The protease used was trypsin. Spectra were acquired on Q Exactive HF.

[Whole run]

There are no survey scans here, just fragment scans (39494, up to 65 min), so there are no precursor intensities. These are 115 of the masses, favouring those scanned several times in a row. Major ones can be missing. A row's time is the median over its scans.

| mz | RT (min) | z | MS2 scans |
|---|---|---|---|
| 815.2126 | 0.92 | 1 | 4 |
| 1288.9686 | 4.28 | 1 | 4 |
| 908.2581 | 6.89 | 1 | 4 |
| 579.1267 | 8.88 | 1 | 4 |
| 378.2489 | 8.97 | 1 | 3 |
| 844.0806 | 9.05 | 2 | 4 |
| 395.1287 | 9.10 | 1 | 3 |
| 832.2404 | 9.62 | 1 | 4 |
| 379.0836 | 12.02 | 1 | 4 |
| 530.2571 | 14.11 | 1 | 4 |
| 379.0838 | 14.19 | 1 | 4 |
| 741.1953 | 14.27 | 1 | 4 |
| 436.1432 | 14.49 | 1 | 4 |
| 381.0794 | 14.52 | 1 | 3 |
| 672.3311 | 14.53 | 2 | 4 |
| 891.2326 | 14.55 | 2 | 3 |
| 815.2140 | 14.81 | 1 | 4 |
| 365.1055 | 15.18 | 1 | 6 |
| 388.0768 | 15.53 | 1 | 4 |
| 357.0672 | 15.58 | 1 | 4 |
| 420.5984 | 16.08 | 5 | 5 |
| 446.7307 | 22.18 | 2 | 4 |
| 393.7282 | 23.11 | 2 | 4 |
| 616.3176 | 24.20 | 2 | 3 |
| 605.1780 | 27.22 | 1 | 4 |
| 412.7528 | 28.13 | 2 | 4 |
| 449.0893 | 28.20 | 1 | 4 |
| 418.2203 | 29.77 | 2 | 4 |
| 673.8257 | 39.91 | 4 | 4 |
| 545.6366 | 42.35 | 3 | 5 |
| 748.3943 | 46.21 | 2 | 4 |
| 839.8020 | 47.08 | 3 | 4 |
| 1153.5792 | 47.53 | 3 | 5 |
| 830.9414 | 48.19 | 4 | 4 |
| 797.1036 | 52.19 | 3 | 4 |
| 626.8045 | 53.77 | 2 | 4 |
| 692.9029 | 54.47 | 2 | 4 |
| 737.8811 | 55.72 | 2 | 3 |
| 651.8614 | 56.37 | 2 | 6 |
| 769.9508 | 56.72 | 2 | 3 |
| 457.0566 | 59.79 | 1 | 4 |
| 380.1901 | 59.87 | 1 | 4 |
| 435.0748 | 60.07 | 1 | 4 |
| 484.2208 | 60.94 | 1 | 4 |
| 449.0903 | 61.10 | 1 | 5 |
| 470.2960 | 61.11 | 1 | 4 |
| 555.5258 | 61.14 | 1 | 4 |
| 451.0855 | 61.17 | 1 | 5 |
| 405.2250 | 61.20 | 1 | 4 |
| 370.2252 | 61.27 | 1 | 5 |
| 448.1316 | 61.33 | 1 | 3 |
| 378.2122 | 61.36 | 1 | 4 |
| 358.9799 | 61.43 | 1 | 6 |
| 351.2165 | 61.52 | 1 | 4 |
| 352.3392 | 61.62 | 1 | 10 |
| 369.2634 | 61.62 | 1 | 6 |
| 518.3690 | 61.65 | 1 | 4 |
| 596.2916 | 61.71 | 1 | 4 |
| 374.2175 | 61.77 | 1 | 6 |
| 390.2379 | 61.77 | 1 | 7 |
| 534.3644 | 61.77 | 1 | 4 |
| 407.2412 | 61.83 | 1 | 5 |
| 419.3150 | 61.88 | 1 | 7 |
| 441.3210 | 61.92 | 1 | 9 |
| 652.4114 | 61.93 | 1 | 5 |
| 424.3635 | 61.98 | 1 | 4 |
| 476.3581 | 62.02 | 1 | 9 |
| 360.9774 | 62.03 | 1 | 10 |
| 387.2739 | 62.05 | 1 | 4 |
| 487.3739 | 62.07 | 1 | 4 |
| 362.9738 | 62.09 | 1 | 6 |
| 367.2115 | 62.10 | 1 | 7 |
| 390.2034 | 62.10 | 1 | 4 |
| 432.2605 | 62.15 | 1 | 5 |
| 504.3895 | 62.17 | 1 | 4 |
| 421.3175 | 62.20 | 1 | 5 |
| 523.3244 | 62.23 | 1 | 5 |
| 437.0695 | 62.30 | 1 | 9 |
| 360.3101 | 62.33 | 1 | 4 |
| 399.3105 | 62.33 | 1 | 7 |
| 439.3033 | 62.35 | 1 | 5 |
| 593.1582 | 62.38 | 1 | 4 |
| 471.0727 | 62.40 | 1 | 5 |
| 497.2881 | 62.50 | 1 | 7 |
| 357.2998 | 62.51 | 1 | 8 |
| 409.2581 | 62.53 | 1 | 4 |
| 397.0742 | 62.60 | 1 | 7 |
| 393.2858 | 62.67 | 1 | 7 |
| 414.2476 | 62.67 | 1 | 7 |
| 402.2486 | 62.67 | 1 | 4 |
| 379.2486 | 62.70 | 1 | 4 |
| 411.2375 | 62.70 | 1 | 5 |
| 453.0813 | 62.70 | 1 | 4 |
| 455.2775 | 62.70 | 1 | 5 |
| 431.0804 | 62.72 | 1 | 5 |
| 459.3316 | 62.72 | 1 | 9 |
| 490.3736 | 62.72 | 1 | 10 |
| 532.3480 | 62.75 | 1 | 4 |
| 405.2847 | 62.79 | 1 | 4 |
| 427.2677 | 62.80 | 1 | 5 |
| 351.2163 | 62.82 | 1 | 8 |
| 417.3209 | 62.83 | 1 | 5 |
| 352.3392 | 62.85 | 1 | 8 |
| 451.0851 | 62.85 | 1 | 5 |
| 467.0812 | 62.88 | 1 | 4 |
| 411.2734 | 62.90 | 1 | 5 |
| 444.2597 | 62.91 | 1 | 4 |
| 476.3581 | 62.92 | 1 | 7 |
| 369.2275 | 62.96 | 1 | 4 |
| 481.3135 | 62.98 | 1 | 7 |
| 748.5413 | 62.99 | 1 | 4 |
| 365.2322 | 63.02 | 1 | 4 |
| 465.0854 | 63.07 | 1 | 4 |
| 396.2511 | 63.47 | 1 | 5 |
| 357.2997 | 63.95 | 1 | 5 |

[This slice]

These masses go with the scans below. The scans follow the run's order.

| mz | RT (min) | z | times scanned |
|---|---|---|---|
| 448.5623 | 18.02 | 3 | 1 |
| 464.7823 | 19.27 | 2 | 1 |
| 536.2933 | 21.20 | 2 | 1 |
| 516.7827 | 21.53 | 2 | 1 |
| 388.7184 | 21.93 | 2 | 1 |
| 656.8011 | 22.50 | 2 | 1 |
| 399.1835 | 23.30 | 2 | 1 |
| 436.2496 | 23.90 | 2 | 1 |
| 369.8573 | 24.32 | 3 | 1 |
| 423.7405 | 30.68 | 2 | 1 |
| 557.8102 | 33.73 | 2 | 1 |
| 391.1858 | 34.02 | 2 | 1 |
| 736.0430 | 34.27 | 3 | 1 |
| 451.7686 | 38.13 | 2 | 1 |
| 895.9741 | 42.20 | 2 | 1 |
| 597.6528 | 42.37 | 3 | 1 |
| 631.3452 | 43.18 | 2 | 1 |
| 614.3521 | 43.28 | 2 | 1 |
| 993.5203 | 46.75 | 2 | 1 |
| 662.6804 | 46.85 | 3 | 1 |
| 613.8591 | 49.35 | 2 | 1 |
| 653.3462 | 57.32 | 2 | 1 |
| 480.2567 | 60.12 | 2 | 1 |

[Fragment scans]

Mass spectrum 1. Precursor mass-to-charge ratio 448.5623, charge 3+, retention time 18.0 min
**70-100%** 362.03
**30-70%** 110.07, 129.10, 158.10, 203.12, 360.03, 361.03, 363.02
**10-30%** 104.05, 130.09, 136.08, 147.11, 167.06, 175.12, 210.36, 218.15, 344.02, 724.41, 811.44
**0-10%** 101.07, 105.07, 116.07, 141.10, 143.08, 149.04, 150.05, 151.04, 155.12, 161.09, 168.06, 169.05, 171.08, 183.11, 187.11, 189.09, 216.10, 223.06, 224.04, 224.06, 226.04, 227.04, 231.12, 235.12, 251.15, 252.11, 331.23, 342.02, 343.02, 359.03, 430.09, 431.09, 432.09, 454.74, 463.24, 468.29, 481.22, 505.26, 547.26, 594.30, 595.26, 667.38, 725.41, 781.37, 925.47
Peak labels:
203.12 → a_2
129.10 → y_1-18
110.07 → imm H
104.05 → imm M
147.11 → y_1
811.44 → y_8
724.41 → y_7
130.09 → y_1-17
218.15 → y_2
231.12 → b_2
925.47 → y_9
463.24 → y_9^2
216.10 → int SGA
468.29 → y_4
667.38 → y_6
101.07 → imm Q
331.23 → y_3
505.26 → y_10-17^2
454.74 → y_9-17^2
Call: MVSTNSGAQHIAK, 0.99

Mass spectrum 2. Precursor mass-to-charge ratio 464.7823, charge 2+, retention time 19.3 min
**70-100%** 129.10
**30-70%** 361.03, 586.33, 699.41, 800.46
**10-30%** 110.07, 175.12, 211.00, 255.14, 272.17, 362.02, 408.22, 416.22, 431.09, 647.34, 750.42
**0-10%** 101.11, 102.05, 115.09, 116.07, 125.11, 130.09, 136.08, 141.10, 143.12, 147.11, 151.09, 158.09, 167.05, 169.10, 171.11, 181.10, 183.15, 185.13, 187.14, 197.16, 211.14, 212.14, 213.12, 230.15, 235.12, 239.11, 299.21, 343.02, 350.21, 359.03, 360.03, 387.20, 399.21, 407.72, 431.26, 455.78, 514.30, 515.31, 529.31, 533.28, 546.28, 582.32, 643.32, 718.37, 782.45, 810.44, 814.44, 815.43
Peak labels:
699.41 → y_7
800.46 → y_8
586.33 → y_6
272.17 → y_2
175.12 → y_1
416.22 → y_4
255.14 → y_2-17
212.14 → b_2-18
529.31 → y_5
782.45 → y_8-18
455.78 → precursor-18^2
230.15 → b_2
101.11 → a_1
213.12 → b_2-17
350.21 → y_7^2
158.09 → y_1-17
Call: KTIGIGSPR, 0.99
Probable second peptide in the scan: LPATDGQVK [z=2] - y_1 147.11, b_2 211.14, y_4 431.26, y_5 546.28, y_6 647.34, y_7 718.37, y_8 815.43

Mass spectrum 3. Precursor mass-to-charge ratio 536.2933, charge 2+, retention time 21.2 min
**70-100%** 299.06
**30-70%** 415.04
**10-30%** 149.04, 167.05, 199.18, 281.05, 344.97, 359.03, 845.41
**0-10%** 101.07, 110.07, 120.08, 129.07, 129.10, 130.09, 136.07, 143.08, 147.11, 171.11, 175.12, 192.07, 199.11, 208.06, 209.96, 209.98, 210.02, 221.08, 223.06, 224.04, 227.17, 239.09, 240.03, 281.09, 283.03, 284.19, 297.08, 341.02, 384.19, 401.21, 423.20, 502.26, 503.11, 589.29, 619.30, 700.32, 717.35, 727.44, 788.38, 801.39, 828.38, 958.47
Peak labels:
845.41 → y_8
199.18 → a_2
589.29 → y_5
175.12 → y_1
717.35 → y_6
227.17 → b_2
284.19 → b_3
101.07 → imm Q
384.19 → y_3-17
401.21 → y_3
788.38 → y_7
828.38 → y_8-17
700.32 → y_6-17
502.26 → y_4
Call: LIGAQSTPER, 0.99

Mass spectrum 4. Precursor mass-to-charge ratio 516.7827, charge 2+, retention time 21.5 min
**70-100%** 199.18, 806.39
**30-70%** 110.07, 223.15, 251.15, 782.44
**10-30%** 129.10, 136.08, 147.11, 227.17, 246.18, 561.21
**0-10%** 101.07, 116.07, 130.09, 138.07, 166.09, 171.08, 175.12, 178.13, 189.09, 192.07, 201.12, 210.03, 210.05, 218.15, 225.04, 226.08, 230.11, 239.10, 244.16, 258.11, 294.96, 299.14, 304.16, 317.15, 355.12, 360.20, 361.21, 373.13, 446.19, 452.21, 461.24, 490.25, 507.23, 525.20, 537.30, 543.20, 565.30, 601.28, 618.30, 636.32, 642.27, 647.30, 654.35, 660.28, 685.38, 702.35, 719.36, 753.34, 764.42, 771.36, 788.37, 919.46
Peak labels:
199.18 → a_2
806.39 → y_7
129.10 → y_1-18
246.18 → y_2
227.17 → b_2
147.11 → y_1
361.21 → y_3
101.07 → imm Q
373.13 → int QED
788.37 → y_7-18
919.46 → y_8
490.25 → y_4
130.09 → y_1-17
719.36 → y_6
654.35 → b_6-18
299.14 → int STQ-18
618.30 → y_5
201.12 → int IS
258.11 → int QE
230.11 → int TQ
171.08 → int ST-18
601.28 → y_5-17
189.09 → int ST
446.19 → int STQE
355.12 → int QED-18
317.15 → int STQ
Call: LISTQEDVK, 0.99

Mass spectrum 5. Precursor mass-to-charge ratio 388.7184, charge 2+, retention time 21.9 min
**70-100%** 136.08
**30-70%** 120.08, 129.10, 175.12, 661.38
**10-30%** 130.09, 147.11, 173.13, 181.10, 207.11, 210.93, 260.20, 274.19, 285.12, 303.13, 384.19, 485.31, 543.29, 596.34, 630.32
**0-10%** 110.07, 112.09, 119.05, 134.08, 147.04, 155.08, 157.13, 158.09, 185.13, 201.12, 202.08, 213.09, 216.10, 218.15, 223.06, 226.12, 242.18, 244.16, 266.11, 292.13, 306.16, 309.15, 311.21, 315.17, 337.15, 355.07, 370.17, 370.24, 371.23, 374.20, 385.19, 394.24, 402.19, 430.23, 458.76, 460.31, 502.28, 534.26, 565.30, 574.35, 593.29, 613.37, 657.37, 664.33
Peak labels:
136.08 → imm Y
129.10 → y_1-18
260.20 → y_2
147.11 → y_1
485.31 → y_5
630.32 → b_6
130.09 → y_1-17
596.34 → y_6-17
226.12 → int GPA
613.37 → y_6
242.18 → y_2-18
292.13 → b_2
Call: YQGPALK, 0.85
Probable second peptide in the scan: ISNTVLK [z=2] - b_2 201.12, b_3 315.17, y_4 460.31, y_5 574.35, y_6 661.38

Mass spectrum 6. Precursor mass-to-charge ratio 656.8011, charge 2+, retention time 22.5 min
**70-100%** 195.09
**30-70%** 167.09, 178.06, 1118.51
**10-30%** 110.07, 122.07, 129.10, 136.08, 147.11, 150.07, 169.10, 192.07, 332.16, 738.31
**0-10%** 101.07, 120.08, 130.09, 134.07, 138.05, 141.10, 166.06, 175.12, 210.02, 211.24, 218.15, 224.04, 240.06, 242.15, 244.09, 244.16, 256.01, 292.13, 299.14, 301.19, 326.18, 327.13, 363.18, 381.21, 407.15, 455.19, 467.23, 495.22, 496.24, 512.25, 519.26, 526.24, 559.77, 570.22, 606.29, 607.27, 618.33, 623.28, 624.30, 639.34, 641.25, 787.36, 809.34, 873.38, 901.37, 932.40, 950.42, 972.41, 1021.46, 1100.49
Peak labels:
195.09 → b_2
167.09 → a_2
1118.51 → y_9
110.07 → imm H
738.31 → int PAYYQD
332.16 → int PAY
129.10 → y_1-18
136.08 → imm Y
169.10 → int PA
147.11 → y_1
950.42 → y_7
218.15 → y_2
496.24 → y_4
787.36 → y_6
1021.46 → y_8
624.30 → y_5
141.10 → int PA-28
407.15 → int YQD
130.09 → y_1-17
623.28 → int PAYYQ
381.21 → y_3
495.22 → int PAYY
570.22 → int YYQD
292.13 → int YQ
607.27 → y_5-17
244.09 → int QD
299.14 → int YY-28
101.07 → imm Q
526.24 → b_5
327.13 → int YY
363.18 → b_4
932.40 → b_8
1100.49 → y_9-18
606.29 → y_5-18
455.19 → int YYQ
Call: GHPAYYQDYAK, 0.99

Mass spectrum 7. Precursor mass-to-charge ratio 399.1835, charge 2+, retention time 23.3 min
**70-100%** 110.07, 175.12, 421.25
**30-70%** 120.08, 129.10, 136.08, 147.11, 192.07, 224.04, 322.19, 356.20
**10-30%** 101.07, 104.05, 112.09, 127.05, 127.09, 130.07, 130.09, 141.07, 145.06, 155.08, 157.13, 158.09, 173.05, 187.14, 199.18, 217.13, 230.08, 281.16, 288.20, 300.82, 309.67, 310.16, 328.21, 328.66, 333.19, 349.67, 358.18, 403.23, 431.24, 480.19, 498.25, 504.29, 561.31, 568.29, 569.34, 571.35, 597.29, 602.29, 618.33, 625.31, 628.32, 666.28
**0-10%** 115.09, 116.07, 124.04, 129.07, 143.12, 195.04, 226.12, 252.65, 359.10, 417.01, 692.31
Peak labels:
175.12 → y_1
421.25 → y_3
120.08 → imm F
322.19 → y_2
145.06 → a_2
230.08 → b_3
561.31 → y_5-64
104.05 → imm M
173.05 → b_2
504.29 → y_4-64
158.09 → y_1-17
625.31 → y_5
112.09 → imm R-17
568.29 → y_4
618.33 → y_6-64
359.10 → b_4-18
Call: DGGM(ox)VFR, 0.99

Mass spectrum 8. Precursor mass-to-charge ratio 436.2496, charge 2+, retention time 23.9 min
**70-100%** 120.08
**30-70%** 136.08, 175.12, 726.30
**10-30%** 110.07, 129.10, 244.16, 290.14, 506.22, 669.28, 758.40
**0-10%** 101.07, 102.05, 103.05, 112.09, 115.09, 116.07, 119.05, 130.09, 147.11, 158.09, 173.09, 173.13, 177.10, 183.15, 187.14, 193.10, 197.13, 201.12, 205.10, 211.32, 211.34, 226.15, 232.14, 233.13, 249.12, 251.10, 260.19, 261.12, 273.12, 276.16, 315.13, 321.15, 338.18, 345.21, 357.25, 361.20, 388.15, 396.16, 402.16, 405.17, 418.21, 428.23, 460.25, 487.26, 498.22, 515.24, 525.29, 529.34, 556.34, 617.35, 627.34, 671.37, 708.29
Peak labels:
129.10 → y_1-18
244.16 → y_2
758.40 → y_7
147.11 → y_1
173.13 → a_2
130.09 → y_1-17
671.37 → y_6
101.07 → imm Q
556.34 → y_5
201.12 → b_2
357.25 → y_3
515.24 → b_5
226.15 → y_2-18
Call: LSDAQLPK, 0.90

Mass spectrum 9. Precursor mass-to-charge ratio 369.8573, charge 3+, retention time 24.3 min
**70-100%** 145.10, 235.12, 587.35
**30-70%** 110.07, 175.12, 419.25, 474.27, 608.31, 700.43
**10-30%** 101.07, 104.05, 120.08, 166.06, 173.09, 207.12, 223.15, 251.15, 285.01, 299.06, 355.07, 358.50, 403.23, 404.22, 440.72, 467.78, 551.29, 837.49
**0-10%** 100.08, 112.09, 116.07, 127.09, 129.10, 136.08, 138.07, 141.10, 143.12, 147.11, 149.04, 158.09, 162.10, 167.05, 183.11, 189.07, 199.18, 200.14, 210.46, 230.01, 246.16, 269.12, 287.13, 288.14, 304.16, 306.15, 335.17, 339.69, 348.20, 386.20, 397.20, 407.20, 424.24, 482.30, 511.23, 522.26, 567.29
Peak labels:
175.12 → y_1
120.08 → imm F
440.72 → y_7^2
246.16 → y_2
158.09 → y_1-17
339.69 → y_5^2
200.14 → a_2
112.09 → imm R-17
522.26 → y_4
397.20 → y_6^2
Call: NLSDRFEAR, 0.90
Probable second peptide in the scan: TAPHIIAVER [z=3] - b_2 173.09, y_2 304.16, y_3 403.23, b_4 407.20, y_4 474.27, y_5 587.35, y_6 700.43, y_7 837.49

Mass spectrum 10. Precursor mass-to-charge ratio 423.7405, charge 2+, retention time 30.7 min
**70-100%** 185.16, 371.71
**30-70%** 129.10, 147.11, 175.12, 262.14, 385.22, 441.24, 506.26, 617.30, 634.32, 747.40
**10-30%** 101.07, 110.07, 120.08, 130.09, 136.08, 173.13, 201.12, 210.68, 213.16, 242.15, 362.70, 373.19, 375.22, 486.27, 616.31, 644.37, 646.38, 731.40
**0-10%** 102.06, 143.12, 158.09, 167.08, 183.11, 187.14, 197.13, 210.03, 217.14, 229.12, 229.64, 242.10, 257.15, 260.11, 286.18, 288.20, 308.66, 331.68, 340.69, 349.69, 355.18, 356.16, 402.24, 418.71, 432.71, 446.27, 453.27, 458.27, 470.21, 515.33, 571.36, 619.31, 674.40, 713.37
Peak labels:
185.16 → a_2
617.30 → y_5-17
129.10 → y_1-18
262.14 → y_2
147.11 → y_1
506.26 → y_4
747.40 → y_6
634.32 → y_5
375.22 → y_3
616.31 → y_5-18
373.19 → int LQM
130.09 → y_1-17
213.16 → b_2
101.07 → imm Q
308.66 → y_5-18^2
Call: VLQMLDK, 0.99

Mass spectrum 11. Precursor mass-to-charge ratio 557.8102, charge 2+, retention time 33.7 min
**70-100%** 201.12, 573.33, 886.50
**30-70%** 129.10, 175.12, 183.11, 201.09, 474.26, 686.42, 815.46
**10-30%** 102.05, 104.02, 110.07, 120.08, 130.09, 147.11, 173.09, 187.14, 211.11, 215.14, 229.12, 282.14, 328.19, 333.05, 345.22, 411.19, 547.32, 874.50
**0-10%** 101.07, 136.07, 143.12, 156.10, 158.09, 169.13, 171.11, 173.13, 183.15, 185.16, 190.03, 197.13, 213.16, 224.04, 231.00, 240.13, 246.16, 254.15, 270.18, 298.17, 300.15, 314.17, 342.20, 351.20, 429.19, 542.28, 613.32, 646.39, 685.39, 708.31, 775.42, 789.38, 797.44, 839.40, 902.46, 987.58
Peak labels:
201.12 → a_2
886.50 → y_8
573.33 → y_5
686.42 → y_6
201.09 → int AE
474.26 → y_4
175.12 → y_1
815.46 → y_7
229.12 → b_2
345.22 → y_3
102.05 → a_1
282.14 → b_3-18
411.19 → b_4-18
211.11 → b_2-18
173.09 → int AE-28
328.19 → y_3-17
185.16 → int IV-28
300.15 → b_3
213.16 → int IV
246.16 → y_2
158.09 → y_1-17
429.19 → b_4
314.17 → int AEI
342.20 → int EIV
171.11 → int VA
542.28 → b_5
143.12 → int VA-28
Call: EVAEIVEVAR, 0.99

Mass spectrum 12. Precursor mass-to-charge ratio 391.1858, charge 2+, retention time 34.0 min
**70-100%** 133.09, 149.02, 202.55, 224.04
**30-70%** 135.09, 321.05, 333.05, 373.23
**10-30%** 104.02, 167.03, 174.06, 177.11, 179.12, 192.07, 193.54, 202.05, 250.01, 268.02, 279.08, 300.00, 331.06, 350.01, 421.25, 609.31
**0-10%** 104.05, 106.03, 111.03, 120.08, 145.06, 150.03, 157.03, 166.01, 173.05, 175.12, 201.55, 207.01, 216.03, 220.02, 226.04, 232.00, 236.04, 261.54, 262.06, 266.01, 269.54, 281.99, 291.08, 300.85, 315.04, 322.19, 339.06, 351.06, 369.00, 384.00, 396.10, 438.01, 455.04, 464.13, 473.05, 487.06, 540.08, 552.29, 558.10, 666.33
Relative to scan 7, the neutral mass is about 16.00 Da lighter. The peaks in common include scan 7's b_2, y_1, y_2 and y_3. Shifted by that mass: that scan's y_4 to 552.29, y_5 to 609.31.
Peak labels:
421.25 → y_3
609.31 → y_5
322.19 → y_2
175.12 → y_1
666.33 → y_6
173.05 → b_2
120.08 → imm F
145.06 → a_2
104.05 → imm M
552.29 → y_4
Call: DGGMVFR, 0.90

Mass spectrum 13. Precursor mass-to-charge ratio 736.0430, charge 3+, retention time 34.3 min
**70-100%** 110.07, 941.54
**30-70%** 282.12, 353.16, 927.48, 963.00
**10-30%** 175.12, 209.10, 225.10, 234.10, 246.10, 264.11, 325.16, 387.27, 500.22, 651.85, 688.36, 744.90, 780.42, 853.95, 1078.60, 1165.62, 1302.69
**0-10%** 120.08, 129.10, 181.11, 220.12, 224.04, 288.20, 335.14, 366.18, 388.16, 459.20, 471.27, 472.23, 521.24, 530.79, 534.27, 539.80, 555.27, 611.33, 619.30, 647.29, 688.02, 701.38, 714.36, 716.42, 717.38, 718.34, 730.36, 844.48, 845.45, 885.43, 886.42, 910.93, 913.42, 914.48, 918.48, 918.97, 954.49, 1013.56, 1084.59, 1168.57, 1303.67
Peak labels: -
Call: no peptide assigned

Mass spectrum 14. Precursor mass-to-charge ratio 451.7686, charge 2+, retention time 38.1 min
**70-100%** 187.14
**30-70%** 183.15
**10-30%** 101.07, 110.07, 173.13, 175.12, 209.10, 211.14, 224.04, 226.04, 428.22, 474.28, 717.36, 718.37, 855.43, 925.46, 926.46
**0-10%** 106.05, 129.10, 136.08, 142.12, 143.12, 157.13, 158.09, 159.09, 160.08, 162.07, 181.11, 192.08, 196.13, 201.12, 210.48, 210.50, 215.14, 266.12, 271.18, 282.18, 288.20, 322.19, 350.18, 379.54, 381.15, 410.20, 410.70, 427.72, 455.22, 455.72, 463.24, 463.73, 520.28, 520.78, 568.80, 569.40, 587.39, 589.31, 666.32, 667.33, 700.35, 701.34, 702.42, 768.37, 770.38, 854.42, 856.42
Peak labels:
175.12 → y_1
173.13 → a_2
702.42 → y_6
158.09 → y_1-17
201.12 → b_2
587.39 → y_5
Call: SIDLLVSR, 0.30

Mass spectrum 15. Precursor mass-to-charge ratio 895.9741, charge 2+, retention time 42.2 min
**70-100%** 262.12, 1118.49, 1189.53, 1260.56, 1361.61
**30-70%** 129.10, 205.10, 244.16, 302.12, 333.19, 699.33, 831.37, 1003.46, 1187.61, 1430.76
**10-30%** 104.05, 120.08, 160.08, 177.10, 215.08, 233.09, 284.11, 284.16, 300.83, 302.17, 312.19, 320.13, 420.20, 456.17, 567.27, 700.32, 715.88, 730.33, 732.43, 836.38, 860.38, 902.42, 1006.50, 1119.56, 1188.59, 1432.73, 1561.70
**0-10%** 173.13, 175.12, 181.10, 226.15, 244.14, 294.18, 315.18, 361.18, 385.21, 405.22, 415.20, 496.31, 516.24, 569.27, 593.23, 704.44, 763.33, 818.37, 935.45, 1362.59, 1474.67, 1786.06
Peak labels:
262.12 → b_3
244.16 → y_2
1430.76 → y_13
699.33 → y_6
129.10 → y_1-18
333.19 → a_4
205.10 → b_2
836.38 → y_7
1006.50 → y_9
715.88 → y_13^2
177.10 → a_2
312.19 → int PTL
1119.56 → y_10
120.08 → imm F
1432.73 → b_14
294.18 → int PTL-18
818.37 → y_7-18
226.15 → y_2-18
361.18 → b_4
935.45 → y_8
496.31 → int PTLIA
405.22 → int AVHP
Call: GFGVPTLIAVHPENDPK, 0.99

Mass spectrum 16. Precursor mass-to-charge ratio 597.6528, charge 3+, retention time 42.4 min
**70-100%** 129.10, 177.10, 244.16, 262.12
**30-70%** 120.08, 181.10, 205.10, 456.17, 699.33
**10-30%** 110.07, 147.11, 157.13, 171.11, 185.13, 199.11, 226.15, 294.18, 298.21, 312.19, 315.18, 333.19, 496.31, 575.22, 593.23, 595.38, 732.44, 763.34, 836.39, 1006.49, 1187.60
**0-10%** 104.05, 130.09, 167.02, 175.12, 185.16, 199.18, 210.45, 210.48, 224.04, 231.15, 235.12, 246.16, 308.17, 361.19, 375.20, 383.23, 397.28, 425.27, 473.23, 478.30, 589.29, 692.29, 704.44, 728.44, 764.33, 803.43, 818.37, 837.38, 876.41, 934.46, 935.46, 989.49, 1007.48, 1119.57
Same neutral mass as scan 15, at another charge and at about the same time. Shared peaks include scan 15's b_3, b_4, y_2, y_6, y_7, y_8, y_9 and y_10.
Peak labels:
244.16 → y_2
262.12 → b_3
177.10 → a_2
129.10 → y_1-18
205.10 → b_2
120.08 → imm F
699.33 → y_6
181.10 → int PT-18
456.17 → int PEND
199.11 → int PT
294.18 → int PTL-18
333.19 → a_4
312.19 → int PTL
171.11 → int AV
185.13 → int IA
147.11 → y_1
110.07 → imm H
1006.49 → y_9
496.31 → int PTLIA
226.15 → y_2-18
836.39 → y_7
157.13 → int IA-28
298.21 → int LIA
935.46 → y_8
397.28 → int LIAV
308.17 → int AVH
425.27 → int PTLI
818.37 → y_7-18
130.09 → y_1-17
1119.57 → y_10
473.23 → y_4
235.12 → int HP
361.19 → b_4
Call: GFGVPTLIAVHPENDPK, 0.99

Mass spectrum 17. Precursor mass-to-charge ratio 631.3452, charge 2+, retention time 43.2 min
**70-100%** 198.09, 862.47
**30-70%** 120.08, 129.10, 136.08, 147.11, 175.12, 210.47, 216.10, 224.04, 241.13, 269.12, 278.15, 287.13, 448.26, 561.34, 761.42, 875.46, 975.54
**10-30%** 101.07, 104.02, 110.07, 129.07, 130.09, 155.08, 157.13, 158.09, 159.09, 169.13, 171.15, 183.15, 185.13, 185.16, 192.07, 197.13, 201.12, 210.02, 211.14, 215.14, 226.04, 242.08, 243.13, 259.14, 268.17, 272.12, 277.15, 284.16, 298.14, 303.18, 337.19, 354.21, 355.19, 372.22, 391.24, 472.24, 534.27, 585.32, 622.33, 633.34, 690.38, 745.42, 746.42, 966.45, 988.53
Peak labels:
862.47 → y_8
198.09 → b_3-18
129.10 → y_1-18
761.42 → y_7
269.12 → b_4-18
975.54 → y_9
216.10 → b_3
448.26 → y_4
147.11 → y_1
561.34 → y_5
278.15 → y_2
287.13 → b_4
130.09 → y_1-17
690.38 → y_6
129.07 → b_2
101.07 → a_2
391.24 → y_3
259.14 → a_4
337.19 → y_6-17^2
Call: AGSALTAEIGLMK, 0.99

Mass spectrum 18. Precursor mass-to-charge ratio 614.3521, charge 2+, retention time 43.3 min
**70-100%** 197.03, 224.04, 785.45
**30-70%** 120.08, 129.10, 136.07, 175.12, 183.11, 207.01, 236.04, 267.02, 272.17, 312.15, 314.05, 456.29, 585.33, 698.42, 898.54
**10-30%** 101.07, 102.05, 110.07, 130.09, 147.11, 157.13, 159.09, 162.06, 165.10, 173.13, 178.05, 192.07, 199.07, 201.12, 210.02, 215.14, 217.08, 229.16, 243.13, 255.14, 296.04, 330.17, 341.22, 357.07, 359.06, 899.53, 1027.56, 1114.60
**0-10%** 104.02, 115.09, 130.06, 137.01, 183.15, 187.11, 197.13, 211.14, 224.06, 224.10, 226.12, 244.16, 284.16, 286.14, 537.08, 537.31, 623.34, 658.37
Peak labels:
785.45 → y_7
312.15 → b_3-18
898.54 → y_8
456.29 → y_4
175.12 → y_1
585.33 → y_5
698.42 → y_6
183.11 → b_2-18
272.17 → y_2
102.05 → imm E
201.12 → b_2
330.17 → b_3
1114.60 → y_10
255.14 → y_2-17
173.13 → a_2
Call: LSEISLEALPR, 0.99

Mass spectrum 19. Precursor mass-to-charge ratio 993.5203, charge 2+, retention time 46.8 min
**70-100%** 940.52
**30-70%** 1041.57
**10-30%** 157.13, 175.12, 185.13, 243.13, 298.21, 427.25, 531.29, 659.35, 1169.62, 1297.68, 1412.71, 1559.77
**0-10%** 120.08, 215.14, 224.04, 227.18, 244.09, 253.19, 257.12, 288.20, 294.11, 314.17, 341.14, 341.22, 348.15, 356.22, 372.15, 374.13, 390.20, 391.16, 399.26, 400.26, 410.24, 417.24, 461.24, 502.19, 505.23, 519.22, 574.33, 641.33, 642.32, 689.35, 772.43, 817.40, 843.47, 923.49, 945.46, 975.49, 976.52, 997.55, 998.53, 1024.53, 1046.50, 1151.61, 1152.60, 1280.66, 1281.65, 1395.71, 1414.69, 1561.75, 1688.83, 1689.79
Peak labels:
940.52 → y_8
1041.57 → y_9
185.13 → b_2
1169.62 → y_10
1412.71 → y_12
298.21 → b_3
659.35 → y_5
243.13 → int LE
1297.68 → y_11
427.25 → b_4
175.12 → y_1
157.13 → a_2
531.29 → y_4
1559.77 → y_13
772.43 → y_6
288.20 → y_2
1280.66 → y_11-17
1152.60 → y_10-17
391.16 → int FDQ
923.49 → y_8-17
843.47 → y_7
215.14 → int LE-28
390.20 → int LEF
505.23 → int LEFD
399.26 → a_4
244.09 → int DQ
1688.83 → y_14
1151.61 → y_10-18
227.18 → int LL
120.08 → imm F
356.22 → int LLE
689.35 → b_6
642.32 → y_5-17
417.24 → y_3
372.15 → int DQQ
641.33 → y_5-18
945.46 → b_8
257.12 → int QQ
410.24 → int PALQ
519.22 → int FDQQ
Call: ALLEFDQQTPALQNEIR, 0.99

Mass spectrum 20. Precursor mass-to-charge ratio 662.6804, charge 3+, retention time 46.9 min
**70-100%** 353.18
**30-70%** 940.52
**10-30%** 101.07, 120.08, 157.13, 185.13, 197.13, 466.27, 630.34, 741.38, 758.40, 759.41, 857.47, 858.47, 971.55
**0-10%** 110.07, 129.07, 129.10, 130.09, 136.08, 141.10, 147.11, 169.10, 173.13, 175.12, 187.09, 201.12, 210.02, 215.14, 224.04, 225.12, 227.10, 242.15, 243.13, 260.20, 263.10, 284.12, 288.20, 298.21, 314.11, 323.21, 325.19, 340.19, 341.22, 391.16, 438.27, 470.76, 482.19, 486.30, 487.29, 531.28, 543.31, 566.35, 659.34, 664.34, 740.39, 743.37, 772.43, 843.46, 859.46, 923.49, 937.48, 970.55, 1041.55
Same neutral mass as scan 19, in a different charge state and at about the same time. Recurring here: scan 19's y_1, y_2, y_4, y_5, y_6, y_7, y_8 and y_9.
Peak labels:
940.52 → y_8
101.07 → imm Q
157.13 → a_2
185.13 → b_2
120.08 → imm F
772.43 → y_6
659.34 → y_5
470.76 → y_8^2
175.12 → y_1
843.46 → y_7
288.20 → y_2
1041.55 → y_9
531.28 → y_4
298.21 → b_3
391.16 → int FDQ
923.49 → y_8-17
Call: ALLEFDQQTPALQNEIR, 0.99

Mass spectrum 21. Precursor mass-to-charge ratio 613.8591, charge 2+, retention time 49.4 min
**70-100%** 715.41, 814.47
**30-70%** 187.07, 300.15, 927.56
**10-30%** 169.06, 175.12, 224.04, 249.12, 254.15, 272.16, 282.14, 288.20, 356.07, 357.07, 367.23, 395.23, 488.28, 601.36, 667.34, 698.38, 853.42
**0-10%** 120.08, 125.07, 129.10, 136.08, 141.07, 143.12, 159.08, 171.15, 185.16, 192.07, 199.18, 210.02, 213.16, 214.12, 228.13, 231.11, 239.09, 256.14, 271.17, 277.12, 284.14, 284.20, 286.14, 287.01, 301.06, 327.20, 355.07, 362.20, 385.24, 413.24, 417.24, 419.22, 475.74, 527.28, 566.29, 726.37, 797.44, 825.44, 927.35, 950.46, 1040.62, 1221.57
Peak labels:
814.47 → y_7
715.41 → y_6
927.56 → y_8
300.15 → b_3
187.07 → b_2
288.20 → y_2
488.28 → y_4
175.12 → y_1
601.36 → y_5
395.23 → b_4-18
169.06 → b_2-18
272.16 → a_3
282.14 → b_3-18
698.38 → y_6-17
185.16 → int IV-28
327.20 → int IVN
417.24 → y_3
213.16 → int IV
385.24 → a_4
228.13 → int NL
413.24 → b_4
214.12 → int VN
271.17 → y_2-17
284.20 → int GII
797.44 → y_7-17
159.08 → a_2
Call: EGIIVNLAELR, 0.99

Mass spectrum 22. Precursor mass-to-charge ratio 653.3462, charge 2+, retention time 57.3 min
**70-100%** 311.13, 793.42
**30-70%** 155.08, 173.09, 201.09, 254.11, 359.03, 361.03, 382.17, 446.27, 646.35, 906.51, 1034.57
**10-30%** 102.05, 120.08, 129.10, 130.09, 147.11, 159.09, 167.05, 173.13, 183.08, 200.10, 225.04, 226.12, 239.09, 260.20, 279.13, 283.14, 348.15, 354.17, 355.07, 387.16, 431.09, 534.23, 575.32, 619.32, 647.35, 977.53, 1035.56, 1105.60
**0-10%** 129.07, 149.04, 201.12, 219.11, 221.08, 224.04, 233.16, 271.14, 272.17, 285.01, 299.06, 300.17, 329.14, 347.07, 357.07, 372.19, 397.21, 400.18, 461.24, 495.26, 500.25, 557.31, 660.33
Peak labels:
311.13 → b_4-18
793.42 → y_6
173.09 → a_2
201.09 → b_2
906.51 → y_7
382.17 → b_5-18
646.35 → y_5
446.27 → y_3
254.11 → b_3-18
1034.57 → y_9
183.08 → b_2-18
260.20 → y_2
575.32 → y_4
200.10 → int AAG
147.11 → y_1
348.15 → int FAE
159.09 → imm W
120.08 → imm F
387.16 → int AEW
1105.60 → y_10
534.23 → int FAEW
129.10 → y_1-18
130.09 → y_1-17
102.05 → a_1
329.14 → b_4
557.31 → y_4-18
271.14 → int AAGA
129.07 → int AG
500.25 → int AEWL
495.26 → b_6-18
219.11 → int FA
272.17 → int WL-28
400.18 → b_5
300.17 → int WL
461.24 → int LFAE
372.19 → a_5
660.33 → b_7
Call: EAAGALFAEWLK, 0.99

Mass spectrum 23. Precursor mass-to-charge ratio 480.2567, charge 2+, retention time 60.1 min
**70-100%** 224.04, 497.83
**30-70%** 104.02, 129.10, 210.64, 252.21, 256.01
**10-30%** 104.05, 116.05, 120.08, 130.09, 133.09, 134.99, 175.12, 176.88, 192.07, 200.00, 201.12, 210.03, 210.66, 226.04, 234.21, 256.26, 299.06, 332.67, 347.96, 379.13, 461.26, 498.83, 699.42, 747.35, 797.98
Peak labels: -
Call: unidentified

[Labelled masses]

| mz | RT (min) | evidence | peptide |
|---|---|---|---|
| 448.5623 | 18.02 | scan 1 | MVSTNSGAQHIAK |
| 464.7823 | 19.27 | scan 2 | KTIGIGSPR |
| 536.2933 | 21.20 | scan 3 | LIGAQSTPER |
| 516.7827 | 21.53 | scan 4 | LISTQEDVK |
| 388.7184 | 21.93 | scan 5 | YQGPALK |
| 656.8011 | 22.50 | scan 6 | GHPAYYQDYAK |
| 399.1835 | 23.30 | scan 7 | DGGM(ox)VFR |
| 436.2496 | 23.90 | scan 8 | LSDAQLPK |
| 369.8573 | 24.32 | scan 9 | NLSDRFEAR |
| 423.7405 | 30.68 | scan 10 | VLQMLDK |
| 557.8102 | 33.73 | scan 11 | EVAEIVEVAR |
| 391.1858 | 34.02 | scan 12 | DGGMVFR |
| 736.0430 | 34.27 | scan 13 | unknown |
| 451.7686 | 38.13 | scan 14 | SIDLLVSR (only a guess) |
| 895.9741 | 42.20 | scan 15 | GFGVPTLIAVHPENDPK |
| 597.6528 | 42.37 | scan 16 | GFGVPTLIAVHPENDPK |
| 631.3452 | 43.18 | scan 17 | AGSALTAEIGLMK |
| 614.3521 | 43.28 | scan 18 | LSEISLEALPR |
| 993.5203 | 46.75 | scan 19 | ALLEFDQQTPALQNEIR |
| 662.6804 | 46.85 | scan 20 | ALLEFDQQTPALQNEIR |
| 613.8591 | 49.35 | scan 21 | EGIIVNLAELR |
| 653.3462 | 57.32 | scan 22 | EAAGALFAEWLK |
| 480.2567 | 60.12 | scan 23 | unknown |